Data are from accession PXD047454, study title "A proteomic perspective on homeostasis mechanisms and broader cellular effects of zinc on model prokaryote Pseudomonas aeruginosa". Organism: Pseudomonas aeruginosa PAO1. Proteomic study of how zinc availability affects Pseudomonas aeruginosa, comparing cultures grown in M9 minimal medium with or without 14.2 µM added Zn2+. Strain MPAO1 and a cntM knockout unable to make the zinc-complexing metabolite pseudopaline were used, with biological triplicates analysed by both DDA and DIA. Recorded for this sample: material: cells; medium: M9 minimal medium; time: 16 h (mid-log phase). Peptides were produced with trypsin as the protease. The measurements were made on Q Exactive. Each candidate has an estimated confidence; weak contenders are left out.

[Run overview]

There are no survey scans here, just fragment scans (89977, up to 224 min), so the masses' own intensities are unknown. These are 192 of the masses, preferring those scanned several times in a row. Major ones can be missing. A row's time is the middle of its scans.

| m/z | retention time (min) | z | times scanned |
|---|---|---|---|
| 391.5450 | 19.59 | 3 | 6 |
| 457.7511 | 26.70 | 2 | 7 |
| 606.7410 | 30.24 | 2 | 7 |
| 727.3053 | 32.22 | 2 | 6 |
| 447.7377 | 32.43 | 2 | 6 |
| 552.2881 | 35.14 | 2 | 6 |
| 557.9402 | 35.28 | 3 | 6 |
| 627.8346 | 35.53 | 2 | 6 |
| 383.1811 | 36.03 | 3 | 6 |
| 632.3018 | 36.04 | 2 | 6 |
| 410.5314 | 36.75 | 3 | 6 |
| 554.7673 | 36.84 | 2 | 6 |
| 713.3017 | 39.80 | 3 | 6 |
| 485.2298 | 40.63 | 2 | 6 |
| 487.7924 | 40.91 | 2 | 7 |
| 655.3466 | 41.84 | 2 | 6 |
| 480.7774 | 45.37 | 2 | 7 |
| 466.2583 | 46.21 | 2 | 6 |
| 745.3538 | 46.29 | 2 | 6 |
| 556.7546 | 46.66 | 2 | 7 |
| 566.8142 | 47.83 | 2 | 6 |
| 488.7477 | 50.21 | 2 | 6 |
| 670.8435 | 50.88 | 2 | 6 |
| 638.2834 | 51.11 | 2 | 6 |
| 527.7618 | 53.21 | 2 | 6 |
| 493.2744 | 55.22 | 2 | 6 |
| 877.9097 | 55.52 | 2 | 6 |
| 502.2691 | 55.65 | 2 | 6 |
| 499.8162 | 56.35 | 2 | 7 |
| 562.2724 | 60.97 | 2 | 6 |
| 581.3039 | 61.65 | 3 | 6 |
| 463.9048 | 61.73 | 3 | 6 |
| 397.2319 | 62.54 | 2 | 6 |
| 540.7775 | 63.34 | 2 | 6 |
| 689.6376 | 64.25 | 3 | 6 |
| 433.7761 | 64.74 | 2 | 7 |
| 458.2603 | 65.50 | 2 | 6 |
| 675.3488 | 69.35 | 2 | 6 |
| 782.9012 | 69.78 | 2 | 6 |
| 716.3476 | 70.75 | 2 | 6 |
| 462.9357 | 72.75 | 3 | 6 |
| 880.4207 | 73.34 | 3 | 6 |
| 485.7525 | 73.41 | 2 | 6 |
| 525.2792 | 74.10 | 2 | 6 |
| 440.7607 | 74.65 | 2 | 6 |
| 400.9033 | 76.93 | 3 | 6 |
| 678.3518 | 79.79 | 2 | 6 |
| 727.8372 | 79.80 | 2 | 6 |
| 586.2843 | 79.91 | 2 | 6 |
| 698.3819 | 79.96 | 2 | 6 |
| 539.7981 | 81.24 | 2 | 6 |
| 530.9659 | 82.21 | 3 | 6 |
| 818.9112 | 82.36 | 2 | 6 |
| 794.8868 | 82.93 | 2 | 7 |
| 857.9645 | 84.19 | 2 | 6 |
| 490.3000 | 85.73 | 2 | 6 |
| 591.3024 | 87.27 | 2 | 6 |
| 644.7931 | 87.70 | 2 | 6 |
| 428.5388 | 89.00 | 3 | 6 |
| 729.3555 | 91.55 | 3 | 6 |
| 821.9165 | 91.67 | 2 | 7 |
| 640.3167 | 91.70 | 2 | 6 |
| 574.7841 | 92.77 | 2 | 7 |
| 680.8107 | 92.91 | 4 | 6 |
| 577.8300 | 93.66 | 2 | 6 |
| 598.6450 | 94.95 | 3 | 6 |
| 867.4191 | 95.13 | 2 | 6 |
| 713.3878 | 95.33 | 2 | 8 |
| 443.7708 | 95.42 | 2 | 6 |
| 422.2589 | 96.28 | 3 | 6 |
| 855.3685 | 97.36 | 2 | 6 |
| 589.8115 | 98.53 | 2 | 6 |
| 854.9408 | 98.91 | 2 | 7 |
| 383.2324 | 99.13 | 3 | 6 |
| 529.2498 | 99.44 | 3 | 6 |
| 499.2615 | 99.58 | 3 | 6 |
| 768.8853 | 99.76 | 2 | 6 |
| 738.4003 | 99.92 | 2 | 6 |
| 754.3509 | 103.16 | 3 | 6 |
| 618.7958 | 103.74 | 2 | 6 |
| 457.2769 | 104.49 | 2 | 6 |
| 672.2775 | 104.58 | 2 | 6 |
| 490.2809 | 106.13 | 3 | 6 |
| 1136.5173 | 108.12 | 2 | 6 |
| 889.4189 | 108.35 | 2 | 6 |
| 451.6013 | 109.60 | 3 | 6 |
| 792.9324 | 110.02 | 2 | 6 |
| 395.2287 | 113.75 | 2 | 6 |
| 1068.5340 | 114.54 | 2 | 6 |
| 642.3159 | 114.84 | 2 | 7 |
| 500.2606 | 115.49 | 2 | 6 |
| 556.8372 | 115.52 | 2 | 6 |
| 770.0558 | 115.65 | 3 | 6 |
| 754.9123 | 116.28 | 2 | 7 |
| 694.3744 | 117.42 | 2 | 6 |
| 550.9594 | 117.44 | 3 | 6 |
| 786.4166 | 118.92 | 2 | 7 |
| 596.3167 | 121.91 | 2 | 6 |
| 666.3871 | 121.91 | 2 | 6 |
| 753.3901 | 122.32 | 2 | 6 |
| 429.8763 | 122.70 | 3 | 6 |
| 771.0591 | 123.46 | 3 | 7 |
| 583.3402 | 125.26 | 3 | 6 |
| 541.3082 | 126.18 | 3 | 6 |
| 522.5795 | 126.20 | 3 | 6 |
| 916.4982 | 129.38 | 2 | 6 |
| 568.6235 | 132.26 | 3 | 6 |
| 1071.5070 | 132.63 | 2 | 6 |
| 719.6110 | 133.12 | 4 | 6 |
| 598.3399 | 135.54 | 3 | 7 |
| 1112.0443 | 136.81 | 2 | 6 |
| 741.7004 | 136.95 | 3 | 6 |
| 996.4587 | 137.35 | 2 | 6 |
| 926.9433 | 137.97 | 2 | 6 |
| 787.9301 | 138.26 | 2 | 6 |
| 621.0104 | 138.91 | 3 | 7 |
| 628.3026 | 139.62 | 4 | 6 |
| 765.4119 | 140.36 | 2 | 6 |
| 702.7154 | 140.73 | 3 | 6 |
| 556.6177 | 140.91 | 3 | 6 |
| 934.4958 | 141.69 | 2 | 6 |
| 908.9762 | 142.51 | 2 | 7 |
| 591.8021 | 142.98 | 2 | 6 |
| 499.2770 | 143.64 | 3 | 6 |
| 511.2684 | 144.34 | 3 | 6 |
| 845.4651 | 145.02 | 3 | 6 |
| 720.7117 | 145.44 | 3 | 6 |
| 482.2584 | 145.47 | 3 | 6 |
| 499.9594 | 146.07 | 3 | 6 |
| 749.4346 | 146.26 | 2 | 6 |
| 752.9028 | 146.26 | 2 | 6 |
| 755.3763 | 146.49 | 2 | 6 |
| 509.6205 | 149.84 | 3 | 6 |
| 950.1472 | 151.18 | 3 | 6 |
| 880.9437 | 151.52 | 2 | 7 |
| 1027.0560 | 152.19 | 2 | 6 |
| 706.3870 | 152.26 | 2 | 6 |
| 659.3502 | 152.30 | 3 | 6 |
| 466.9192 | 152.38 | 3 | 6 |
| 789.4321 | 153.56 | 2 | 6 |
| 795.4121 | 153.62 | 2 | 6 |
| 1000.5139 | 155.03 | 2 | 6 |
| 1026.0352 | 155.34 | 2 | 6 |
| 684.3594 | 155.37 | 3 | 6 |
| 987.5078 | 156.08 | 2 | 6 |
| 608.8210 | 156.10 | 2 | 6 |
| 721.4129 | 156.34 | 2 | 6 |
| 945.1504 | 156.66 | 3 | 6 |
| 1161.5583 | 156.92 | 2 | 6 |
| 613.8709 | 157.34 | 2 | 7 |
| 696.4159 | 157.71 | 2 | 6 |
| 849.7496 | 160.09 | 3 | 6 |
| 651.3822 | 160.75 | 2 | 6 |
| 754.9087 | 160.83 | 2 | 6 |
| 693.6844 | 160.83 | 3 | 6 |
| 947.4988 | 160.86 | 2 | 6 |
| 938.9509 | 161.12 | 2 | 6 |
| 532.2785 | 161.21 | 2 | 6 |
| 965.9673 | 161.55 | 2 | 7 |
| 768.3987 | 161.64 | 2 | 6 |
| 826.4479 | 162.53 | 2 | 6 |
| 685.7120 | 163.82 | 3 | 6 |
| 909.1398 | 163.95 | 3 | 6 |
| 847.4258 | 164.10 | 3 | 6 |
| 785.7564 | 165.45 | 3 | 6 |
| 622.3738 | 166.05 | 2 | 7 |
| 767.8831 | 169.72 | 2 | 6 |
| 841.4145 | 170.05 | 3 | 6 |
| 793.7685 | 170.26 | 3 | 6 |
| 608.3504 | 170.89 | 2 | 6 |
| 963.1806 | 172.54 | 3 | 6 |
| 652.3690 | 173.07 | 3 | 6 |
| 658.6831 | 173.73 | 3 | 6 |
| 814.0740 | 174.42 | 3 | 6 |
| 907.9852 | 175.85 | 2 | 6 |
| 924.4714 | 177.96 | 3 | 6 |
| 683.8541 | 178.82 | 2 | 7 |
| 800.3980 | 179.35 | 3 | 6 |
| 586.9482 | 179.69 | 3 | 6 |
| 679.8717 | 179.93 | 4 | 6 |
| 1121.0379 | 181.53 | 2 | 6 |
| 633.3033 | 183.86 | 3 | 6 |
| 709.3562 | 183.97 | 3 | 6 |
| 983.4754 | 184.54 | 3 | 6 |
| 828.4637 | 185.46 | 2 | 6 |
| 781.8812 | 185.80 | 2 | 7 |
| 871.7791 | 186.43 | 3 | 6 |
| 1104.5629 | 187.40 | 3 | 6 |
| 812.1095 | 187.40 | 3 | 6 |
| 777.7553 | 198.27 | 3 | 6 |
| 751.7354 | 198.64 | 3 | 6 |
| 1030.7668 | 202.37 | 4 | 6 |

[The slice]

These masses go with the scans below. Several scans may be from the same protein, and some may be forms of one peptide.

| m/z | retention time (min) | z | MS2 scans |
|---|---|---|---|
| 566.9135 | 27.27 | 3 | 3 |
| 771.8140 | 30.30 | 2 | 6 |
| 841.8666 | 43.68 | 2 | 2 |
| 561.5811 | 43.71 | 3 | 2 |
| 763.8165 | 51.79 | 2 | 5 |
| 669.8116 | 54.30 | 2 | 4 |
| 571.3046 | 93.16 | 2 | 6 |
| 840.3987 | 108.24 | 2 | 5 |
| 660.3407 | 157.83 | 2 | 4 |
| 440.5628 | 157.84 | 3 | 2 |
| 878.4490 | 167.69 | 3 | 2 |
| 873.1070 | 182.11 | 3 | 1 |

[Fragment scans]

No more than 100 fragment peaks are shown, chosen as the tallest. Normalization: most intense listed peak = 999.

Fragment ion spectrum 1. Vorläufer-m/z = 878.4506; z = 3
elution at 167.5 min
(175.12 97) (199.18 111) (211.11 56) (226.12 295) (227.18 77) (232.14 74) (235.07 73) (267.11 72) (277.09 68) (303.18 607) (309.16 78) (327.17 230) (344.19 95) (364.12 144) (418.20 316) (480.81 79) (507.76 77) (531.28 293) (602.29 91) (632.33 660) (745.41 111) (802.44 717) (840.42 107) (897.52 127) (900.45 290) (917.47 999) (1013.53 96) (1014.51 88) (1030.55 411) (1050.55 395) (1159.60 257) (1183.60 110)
Assigned peaks: y1 at 175.12, y2 at 232.14, y3 at 303.18, y4 at 418.20, y5 at 531.28, y6 at 632.33, y7 at 745.41, y8 at 802.44, y9 at 917.47, y10 at 1030.55, y11 at 1159.60, b2 at 227.18, b10 at 1013.53, y9-NH3 at 900.45, a2 at 199.18, internal PQ at 226.12, internal SM(ox) at 235.07, internal M(ox)E at 277.09, internal PQT-H2O at 309.16, internal PQT at 327.17, internal SM(ox)E at 364.12, internal PQTFQ at 602.29
Call: LLPQTFQGGALNSM(ox)EIDGLTLDAGR
Estimated probability: 90%
Alternatives: none in contention
Source protein: Probable porin (PA3038, Q9HZH0)

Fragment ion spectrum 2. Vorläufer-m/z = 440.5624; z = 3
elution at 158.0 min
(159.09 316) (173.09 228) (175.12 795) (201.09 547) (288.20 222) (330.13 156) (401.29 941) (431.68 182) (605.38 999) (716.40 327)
Assigned peaks: y1 at 175.12, y2 at 288.20, y3 at 401.29, y5 at 605.38, b2 at 201.09, b3 at 330.13, y6-NH3 at 716.40, a2 at 173.09, Imm-W at 159.09
Call: AEEWAQGFLLR
Estimated probability: 98%
Alternatives: none in contention
Source protein: Probable porin (PA3038, Q9HZH0)

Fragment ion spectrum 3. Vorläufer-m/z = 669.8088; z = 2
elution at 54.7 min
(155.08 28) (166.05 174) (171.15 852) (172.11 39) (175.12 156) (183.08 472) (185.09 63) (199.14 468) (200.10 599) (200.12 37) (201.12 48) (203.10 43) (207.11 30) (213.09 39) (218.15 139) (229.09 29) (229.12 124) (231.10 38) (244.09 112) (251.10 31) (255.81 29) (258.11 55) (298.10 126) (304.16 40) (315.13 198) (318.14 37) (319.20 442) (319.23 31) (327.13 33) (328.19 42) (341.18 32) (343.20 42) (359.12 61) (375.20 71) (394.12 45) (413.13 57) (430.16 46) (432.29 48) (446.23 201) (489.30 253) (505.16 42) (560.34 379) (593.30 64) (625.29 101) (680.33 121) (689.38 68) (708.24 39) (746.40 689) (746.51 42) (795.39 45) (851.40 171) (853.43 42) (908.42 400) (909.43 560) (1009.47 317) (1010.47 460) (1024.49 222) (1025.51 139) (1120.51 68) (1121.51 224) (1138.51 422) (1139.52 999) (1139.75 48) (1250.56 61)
Assigned peaks: y2 at 218.15, y3 at 319.20, y5 at 489.30, y6 at 560.34, y7 at 689.38, y8 at 746.40, y10 at 1024.49, y11 at 1139.52, b2 at 200.10, b3 at 315.13, b4 at 430.16, y2-NH3 at 201.12, y9-H2O 2+ at 446.23, y11-H2O at 1121.51, y12-NH3 at 1250.56, y12-H2O 2+ at 625.29, b2-NH3 at 183.08, b3-NH3 at 298.10, b4-NH3 at 413.13, a2 at 172.11, internal QD at 244.09, internal GEA at 258.11, internal AGIT at 343.20, internal QDD at 359.12, internal DDY at 394.12
Call: AQDDYGEAGITAK
Estimated probability: 99%
Alternatives: none in contention
Source protein: Probable porin (PA3038, Q9HZH0)
Probable second peptide in the scan: VVETGGNSFAAER (2+), giving y1 at 175.12, b2 at 199.14, y2 at 304.16, b3 at 328.19, y5 at 593.30, y6 at 680.33, y8 at 851.40, y9 at 908.42, y10 at 1009.47, y11 at 1138.51

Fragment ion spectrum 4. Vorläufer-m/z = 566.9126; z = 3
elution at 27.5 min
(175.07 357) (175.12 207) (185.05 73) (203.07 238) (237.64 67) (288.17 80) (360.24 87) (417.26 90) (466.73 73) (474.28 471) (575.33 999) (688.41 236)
Assigned peaks: y1 at 175.12, y3 at 360.24, y4 at 417.26, y5 at 474.28, y5 2+ at 237.64, y6 at 575.33, y6 2+ at 288.17, y7 at 688.41, b2 at 203.07, b2-H2O at 185.05, a2 at 175.07
Call: DSSDNEDM(ox)TITGGGKR
Estimated probability: 90%
Alternatives: none in contention
Source protein: Probable porin (PA3038, Q9HZH0)

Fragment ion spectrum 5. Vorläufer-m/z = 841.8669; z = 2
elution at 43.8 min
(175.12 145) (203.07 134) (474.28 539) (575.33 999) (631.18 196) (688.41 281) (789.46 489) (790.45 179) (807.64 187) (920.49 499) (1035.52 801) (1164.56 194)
Relative to scan 4, this peptide measures about 16.00 Da lighter. Recurring here: that scan's b2, y1, y5, y6 and y7.
Assigned peaks: y1 at 175.12, y5 at 474.28, y6 at 575.33, y7 at 688.41, y8 at 789.46, y9 at 920.49, y10 at 1035.52, y11 at 1164.56, b2 at 203.07, b6-NH3 at 631.18
Call: DSSDNEDMTITGGGKR
Estimated probability: 99%
Alternatives: none in contention
Source protein: Probable porin (PA3038, Q9HZH0)

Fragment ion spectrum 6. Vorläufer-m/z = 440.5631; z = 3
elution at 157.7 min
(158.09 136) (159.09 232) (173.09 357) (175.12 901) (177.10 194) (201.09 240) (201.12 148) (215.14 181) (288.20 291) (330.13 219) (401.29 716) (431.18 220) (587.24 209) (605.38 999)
The same precursor as scan 2 and at about the same time. Recurring here: that scan's b2, b3, y1, y2, y3 and y5.
Assigned peaks: y1 at 175.12, y2 at 288.20, y3 at 401.29, y5 at 605.38, b2 at 201.09, b3 at 330.13, b5 at 587.24, y1-NH3 at 158.09, a2 at 173.09, Imm-W at 159.09
Call: AEEWAQGFLLR
Estimated probability: 98%
Alternatives: none in contention
Source protein: Probable porin (PA3038, Q9HZH0)

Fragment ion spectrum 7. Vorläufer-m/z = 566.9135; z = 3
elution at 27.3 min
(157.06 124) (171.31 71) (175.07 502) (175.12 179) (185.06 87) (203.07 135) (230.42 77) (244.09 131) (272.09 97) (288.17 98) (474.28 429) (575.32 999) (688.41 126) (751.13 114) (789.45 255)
The same precursor as scan 4 and at about the same time. Shared peaks include scan 4's b2, y1, y5, y6, y6 2+ and y7.
Assigned peaks: y1 at 175.12, y5 at 474.28, y6 at 575.32, y6 2+ at 288.17, y7 at 688.41, y8 at 789.45, b2 at 203.07, b2-H2O at 185.06, b3-H2O at 272.09, a2 at 175.07, internal NE at 244.09
Call: DSSDNEDM(ox)TITGGGKR
Estimated probability: 90%
Alternatives: none in contention
Source protein: Probable porin (PA3038, Q9HZH0)

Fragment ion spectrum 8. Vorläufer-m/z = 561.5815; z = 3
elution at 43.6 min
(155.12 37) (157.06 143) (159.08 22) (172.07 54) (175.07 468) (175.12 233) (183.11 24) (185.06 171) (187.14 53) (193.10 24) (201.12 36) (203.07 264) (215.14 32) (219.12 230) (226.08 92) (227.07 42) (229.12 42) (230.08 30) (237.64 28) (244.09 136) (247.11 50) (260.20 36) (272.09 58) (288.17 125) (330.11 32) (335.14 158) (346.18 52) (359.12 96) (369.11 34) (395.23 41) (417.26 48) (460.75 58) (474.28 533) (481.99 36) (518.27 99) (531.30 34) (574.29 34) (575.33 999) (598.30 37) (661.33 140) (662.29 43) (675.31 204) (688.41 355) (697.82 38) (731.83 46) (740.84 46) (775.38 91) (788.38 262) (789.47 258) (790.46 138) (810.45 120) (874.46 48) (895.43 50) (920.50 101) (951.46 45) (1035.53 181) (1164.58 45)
Same neutral mass as scan 5, at another charge and at about the same time. Recurring here: that scan's y1, y5, y6, y7, y8, y9, y10 and y11.
Assigned peaks: y1 at 175.12, y4 at 417.26, y5 at 474.28, y5 2+ at 237.64, y6 at 575.33, y6 2+ at 288.17, y7 at 688.41, y8 at 789.47, y8 2+ at 395.23, y9 at 920.50, y9 2+ at 460.75, y10 at 1035.53, y10 2+ at 518.27, y11 at 1164.58, y14 2+ at 740.84, b2 at 203.07, y14-H2O 2+ at 731.83, b2-H2O at 185.06, b3-H2O at 272.09, a2 at 175.07, internal TG at 159.08, internal GGG at 172.07, internal TI-CO at 187.14, internal TI at 215.14, internal NE-H2O at 226.08, internal DN at 230.08, internal NE at 244.09, internal MTI at 346.18, internal DNE at 359.12
Call: DSSDNEDMTITGGGKR
Estimated probability: 99%
Alternatives: none in contention
Source protein: Probable porin (PA3038, Q9HZH0)

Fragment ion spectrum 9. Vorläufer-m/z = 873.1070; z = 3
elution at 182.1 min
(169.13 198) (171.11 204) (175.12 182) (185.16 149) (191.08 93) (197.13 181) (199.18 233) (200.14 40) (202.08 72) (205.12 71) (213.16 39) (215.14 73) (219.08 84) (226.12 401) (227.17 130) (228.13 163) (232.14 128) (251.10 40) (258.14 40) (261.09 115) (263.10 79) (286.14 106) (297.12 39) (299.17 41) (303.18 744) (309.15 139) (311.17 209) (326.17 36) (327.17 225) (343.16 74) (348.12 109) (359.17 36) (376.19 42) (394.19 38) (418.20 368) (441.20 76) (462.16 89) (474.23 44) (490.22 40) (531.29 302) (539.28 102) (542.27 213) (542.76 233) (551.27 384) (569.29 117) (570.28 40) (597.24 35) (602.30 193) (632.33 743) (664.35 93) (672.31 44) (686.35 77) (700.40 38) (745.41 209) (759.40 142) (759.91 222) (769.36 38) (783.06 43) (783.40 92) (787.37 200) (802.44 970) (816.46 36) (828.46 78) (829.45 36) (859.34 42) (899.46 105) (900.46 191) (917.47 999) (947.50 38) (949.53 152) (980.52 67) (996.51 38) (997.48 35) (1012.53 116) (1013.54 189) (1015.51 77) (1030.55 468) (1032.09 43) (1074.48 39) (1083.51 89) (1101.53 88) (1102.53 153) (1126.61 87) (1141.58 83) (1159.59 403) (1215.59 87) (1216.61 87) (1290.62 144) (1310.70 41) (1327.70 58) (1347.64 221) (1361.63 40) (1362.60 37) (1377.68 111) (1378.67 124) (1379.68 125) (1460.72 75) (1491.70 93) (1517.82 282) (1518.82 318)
Compared with scan 1, this peptide measures about 16.03 Da lighter. Shared peaks include scan 1's y4, y5, y6, y7, y8, y9, y10 and y11.
Assigned peaks: y1 at 175.12, y2 at 232.14, y3 at 303.18, y4 at 418.20, y5 at 531.29, y6 at 632.33, y7 at 745.41, y8 at 802.44, y9 at 917.47, y10 at 1030.55, y11 at 1159.59, y12 at 1290.62, y13 at 1377.68, y14 at 1491.70, b2 at 227.17, b6 at 700.40, b7 at 828.46, b10 at 1013.54, b11 at 1126.61, b13 at 1327.70, y9-H2O at 899.46, y11-H2O at 1141.58, b10-NH3 at 996.51, a2 at 199.18, internal GL at 171.11, internal SM-CO at 191.08, internal LT-H2O at 197.13, internal LN-CO at 200.14, internal NS at 202.08, internal LT at 215.14, internal SM at 219.08, internal PQ at 226.12, internal LN at 228.13, internal ME at 261.09, internal IDG at 286.14, internal ALN at 299.17, internal PQT-H2O at 309.15, internal PQT at 327.17, internal SME at 348.12, internal NSME at 462.16, internal PQTF at 474.23, internal PQTFQ at 602.30, y13 isotope at 1378.67, y13 2nd isotope at 1379.68
Call: LLPQTFQGGALNSMEIDGLTLDAGR
Estimated probability: 90%
Alternatives: none in contention
Source protein: Probable porin (PA3038, Q9HZH0)

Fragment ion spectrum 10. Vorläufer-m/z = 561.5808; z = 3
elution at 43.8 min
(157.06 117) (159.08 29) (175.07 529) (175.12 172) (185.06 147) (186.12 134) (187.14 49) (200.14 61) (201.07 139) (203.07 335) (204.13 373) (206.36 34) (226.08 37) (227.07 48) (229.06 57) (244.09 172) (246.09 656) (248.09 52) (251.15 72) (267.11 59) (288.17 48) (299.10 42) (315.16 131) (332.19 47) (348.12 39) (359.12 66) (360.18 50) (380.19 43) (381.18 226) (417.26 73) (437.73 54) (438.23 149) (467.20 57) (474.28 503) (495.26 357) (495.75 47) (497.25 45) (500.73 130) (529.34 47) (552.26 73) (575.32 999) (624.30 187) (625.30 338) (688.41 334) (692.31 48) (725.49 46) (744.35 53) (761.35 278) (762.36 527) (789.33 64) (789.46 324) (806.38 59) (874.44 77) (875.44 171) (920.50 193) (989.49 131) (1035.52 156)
The same neutral mass as scan 5, at another charge and at about the same time. Shared peaks include that scan's b2, y1, y5, y6, y7, y8, y9 and y10.
Assigned peaks: y1 at 175.12, y4 at 417.26, y5 at 474.28, y6 at 575.32, y6 2+ at 288.17, y7 at 688.41, y8 at 789.46, y9 at 920.50, y10 at 1035.52, b2 at 203.07, b2-H2O at 185.06, a2 at 175.07, internal TG at 159.08, internal GK at 186.12, internal NE-H2O at 226.08, internal NE at 244.09, internal DMT at 348.12, internal DNE at 359.12
Call: DSSDNEDMTITGGGKR
Estimated probability: 99%
Alternatives: none in contention
Source protein: Probable porin (PA3038, Q9HZH0)
Probable second peptide in the scan: MNLHEYQGK (2+), giving y2 at 204.13, b2 at 246.09, y3 at 332.19, y4 at 495.26, y5 at 624.30, y6 at 761.35, y7 at 874.44

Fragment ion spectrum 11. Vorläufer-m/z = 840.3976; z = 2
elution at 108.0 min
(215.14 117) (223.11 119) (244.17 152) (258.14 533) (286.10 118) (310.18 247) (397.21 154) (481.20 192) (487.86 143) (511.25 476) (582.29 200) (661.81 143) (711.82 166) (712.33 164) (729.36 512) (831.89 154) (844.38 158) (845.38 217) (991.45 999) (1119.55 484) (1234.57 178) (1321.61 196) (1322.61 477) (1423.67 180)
Assigned peaks: y2 at 310.18, y3 at 397.21, y5 at 511.25, y6 at 582.29, y7 at 729.36, y8 at 844.38, y9 at 991.45, y10 at 1119.55, y11 at 1234.57, y12 at 1321.61, y13 2+ at 711.82, b3 at 258.14, y7-NH3 at 712.33, prec-NH3 2+ at 831.89, internal LT at 215.14, internal FDFA at 481.20
Call: SGLTSDKFDFAGGSYK
Estimated probability: 99%
Alternatives: none in contention
Source protein: Probable porin (PA3038, Q9HZH0)

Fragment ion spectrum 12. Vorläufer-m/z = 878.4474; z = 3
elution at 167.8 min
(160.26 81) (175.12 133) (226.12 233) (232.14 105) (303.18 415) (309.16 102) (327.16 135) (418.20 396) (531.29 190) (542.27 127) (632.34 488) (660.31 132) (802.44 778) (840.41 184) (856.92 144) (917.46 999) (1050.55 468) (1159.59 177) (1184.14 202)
The same precursor as scan 1 and at about the same time. Recurring here: that scan's y2, y3, y4, y5, y6, y8, y9 and y11.
Assigned peaks: y1 at 175.12, y2 at 232.14, y3 at 303.18, y4 at 418.20, y5 at 531.29, y6 at 632.34, y8 at 802.44, y9 at 917.46, y11 at 1159.59, internal PQ at 226.12, internal PQT-H2O at 309.16, internal PQT at 327.16
Call: LLPQTFQGGALNSM(ox)EIDGLTLDAGR
Estimated probability: 90%
Alternatives: none in contention
Source protein: Probable porin (PA3038, Q9HZH0)

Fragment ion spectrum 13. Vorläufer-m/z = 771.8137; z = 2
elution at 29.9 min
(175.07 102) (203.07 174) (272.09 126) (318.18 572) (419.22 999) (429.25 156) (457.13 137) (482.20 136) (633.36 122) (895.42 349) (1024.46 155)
Against scan 4, the neutral mass is about 156.10 Da lighter. Recurring here: scan 4's b2. Shifted by that mass: scan 4's y5 to 318.18 (y4 here), y6 to 419.22 (y5 here).
Assigned peaks: y4 at 318.18, y5 at 419.22, y7 at 633.36, y9 at 895.42, y10 at 1024.46, b2 at 203.07, b3-H2O at 272.09, a2 at 175.07
Call: DSSDNEDM(ox)TITGGGK
Estimated probability: 90%
Alternatives: none in contention
Source protein: Probable porin (PA3038, Q9HZH0)

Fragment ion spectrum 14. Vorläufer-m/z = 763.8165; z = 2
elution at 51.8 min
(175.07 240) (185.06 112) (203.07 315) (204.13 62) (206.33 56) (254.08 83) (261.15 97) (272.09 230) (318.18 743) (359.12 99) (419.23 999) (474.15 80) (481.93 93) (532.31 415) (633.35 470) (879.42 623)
Against scan 13, this peptide measures about 15.99 Da lighter. The peaks in common include that scan's b2, y4, y5 and y7. Moved by the same mass: scan 13's y9 to 879.42.
Assigned peaks: y2 at 204.13, y3 at 261.15, y4 at 318.18, y5 at 419.23, y6 at 532.31, y7 at 633.35, y9 at 879.42, b2 at 203.07, b2-H2O at 185.06, b3-H2O at 272.09, a2 at 175.07, internal DNE at 359.12
Call: DSSDNEDMTITGGGK
Estimated probability: 99%
Alternatives: none in contention
Source protein: Probable porin (PA3038, Q9HZH0)

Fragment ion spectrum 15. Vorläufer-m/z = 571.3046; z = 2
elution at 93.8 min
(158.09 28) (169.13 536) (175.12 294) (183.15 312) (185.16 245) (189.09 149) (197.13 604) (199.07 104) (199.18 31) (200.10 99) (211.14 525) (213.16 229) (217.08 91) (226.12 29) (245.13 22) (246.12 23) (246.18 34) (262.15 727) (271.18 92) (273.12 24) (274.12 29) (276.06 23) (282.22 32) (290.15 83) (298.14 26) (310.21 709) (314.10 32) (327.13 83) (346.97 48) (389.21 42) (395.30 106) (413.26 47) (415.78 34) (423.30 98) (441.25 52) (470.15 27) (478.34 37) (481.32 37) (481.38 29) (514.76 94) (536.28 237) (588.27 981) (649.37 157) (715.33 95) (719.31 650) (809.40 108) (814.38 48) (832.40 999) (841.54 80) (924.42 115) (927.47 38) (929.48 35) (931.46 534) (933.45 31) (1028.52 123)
Assigned peaks: y1 at 175.12, y2 at 262.15, y5 at 588.27, y6 at 719.31, y7 at 832.40, y8 at 931.46, y9 at 1028.52, y9 2+ at 514.76, b2 at 211.14, b3 at 310.21, b4 at 423.30, y1-NH3 at 158.09, y2-NH3 at 245.13, y7-H2O at 814.38, a2 at 183.15, a3 at 282.22, a4 at 395.30, internal PV-CO at 169.13, internal VI-CO at 185.16, internal PV at 197.13, internal VI at 213.16, internal PND at 327.13, internal PVIM at 441.25
Call: LPVIMPNDSR
Estimated probability: 99%
Alternatives: none in contention
Source protein: Probable porin (PA3038, Q9HZH0)

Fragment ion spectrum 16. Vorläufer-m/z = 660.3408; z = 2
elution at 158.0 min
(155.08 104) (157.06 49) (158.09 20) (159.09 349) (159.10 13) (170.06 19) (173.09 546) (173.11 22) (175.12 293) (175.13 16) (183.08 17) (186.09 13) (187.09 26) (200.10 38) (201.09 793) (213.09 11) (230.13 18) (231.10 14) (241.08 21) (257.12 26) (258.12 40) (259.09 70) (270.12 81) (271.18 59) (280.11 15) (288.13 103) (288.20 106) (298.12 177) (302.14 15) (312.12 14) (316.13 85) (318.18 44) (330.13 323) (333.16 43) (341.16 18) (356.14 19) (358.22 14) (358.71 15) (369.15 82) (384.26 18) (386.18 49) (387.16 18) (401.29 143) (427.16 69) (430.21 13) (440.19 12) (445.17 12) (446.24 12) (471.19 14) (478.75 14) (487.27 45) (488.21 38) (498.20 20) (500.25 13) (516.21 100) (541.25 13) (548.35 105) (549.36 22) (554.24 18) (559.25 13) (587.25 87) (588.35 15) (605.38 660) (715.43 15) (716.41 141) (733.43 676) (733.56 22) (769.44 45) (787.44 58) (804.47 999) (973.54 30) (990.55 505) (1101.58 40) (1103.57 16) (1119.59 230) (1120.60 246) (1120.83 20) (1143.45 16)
The same neutral mass as scan 6, in a different charge state and at about the same time. Recurring here: scan 6's b2, b3, b5, y1, y2, y3 and y5.
Assigned peaks: y1 at 175.12, y2 at 288.20, y3 at 401.29, y4 at 548.35, y5 at 605.38, y6 at 733.43, y7 at 804.47, y8 at 990.55, y9 at 1119.59, b2 at 201.09, b3 at 330.13, b4 at 516.21, b5 at 587.25, y1-NH3 at 158.09, y2-NH3 at 271.18, y3-NH3 at 384.26, y5-NH3 at 588.35, y6-NH3 at 716.41, y7-NH3 at 787.44, y8-NH3 2+ at 487.27, y9-H2O at 1101.58, b2-H2O at 183.08, b3-H2O at 312.12, b4-H2O at 498.20, a2 at 173.09, a3 at 302.14, a4 at 488.21, a5 at 559.25, internal QG at 186.09, internal AQ at 200.10, internal WA-CO at 230.13, internal EE-CO at 231.10, internal EE-H2O at 241.08, internal AQG at 257.12, internal WA at 258.12, internal EE at 259.09, internal EW-CO at 288.13, internal EW-H2O at 298.12, internal EW at 316.13, internal GFL at 318.18, internal QGF at 333.16, internal EWA-H2O at 369.15, internal WAQ at 386.18, internal EWA at 387.16, internal EEW-H2O at 427.16, internal EEW at 445.17, internal QGFL at 446.24, Imm-W at 159.09, y9 isotope at 1120.60
Call: AEEWAQGFLLR
Estimated probability: 98%
Alternatives: none in contention
Source protein: Probable porin (PA3038, Q9HZH0)

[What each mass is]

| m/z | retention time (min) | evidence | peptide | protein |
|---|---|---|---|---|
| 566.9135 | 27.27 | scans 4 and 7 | DSSDNEDM(ox)TITGGGKR | Probable porin (Q9HZH0) |
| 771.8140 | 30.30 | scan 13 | DSSDNEDM(ox)TITGGGK | Probable porin (Q9HZH0) |
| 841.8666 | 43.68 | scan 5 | DSSDNEDMTITGGGKR | Probable porin (Q9HZH0) |
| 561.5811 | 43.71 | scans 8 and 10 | DSSDNEDMTITGGGKR | Probable porin (Q9HZH0) |
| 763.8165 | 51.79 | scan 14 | DSSDNEDMTITGGGK | Probable porin (Q9HZH0) |
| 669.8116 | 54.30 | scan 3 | AQDDYGEAGITAK | Probable porin (Q9HZH0) |
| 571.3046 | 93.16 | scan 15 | LPVIMPNDSR | Probable porin (Q9HZH0) |
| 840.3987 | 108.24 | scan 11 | SGLTSDKFDFAGGSYK | Probable porin (Q9HZH0) |
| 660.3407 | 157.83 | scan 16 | AEEWAQGFLLR | Probable porin (Q9HZH0) |
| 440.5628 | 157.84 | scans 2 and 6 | AEEWAQGFLLR | Probable porin (Q9HZH0) |
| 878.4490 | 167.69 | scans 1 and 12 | LLPQTFQGGALNSM(ox)EIDGLTLDAGR | Probable porin (Q9HZH0) |
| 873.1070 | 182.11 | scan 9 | LLPQTFQGGALNSMEIDGLTLDAGR | Probable porin (Q9HZH0) |

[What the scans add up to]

- Scans 1, 2, 3, 4, 5, 6, 7, 8, 9, 10, 11, 12, 13, 14, 15 and 16: 7 peptides of Probable porin (PA3038, Q9HZH0). These scans cover residues 58-68, 113-125, 142-176, 184-199 and 205-220 of its 421 residues.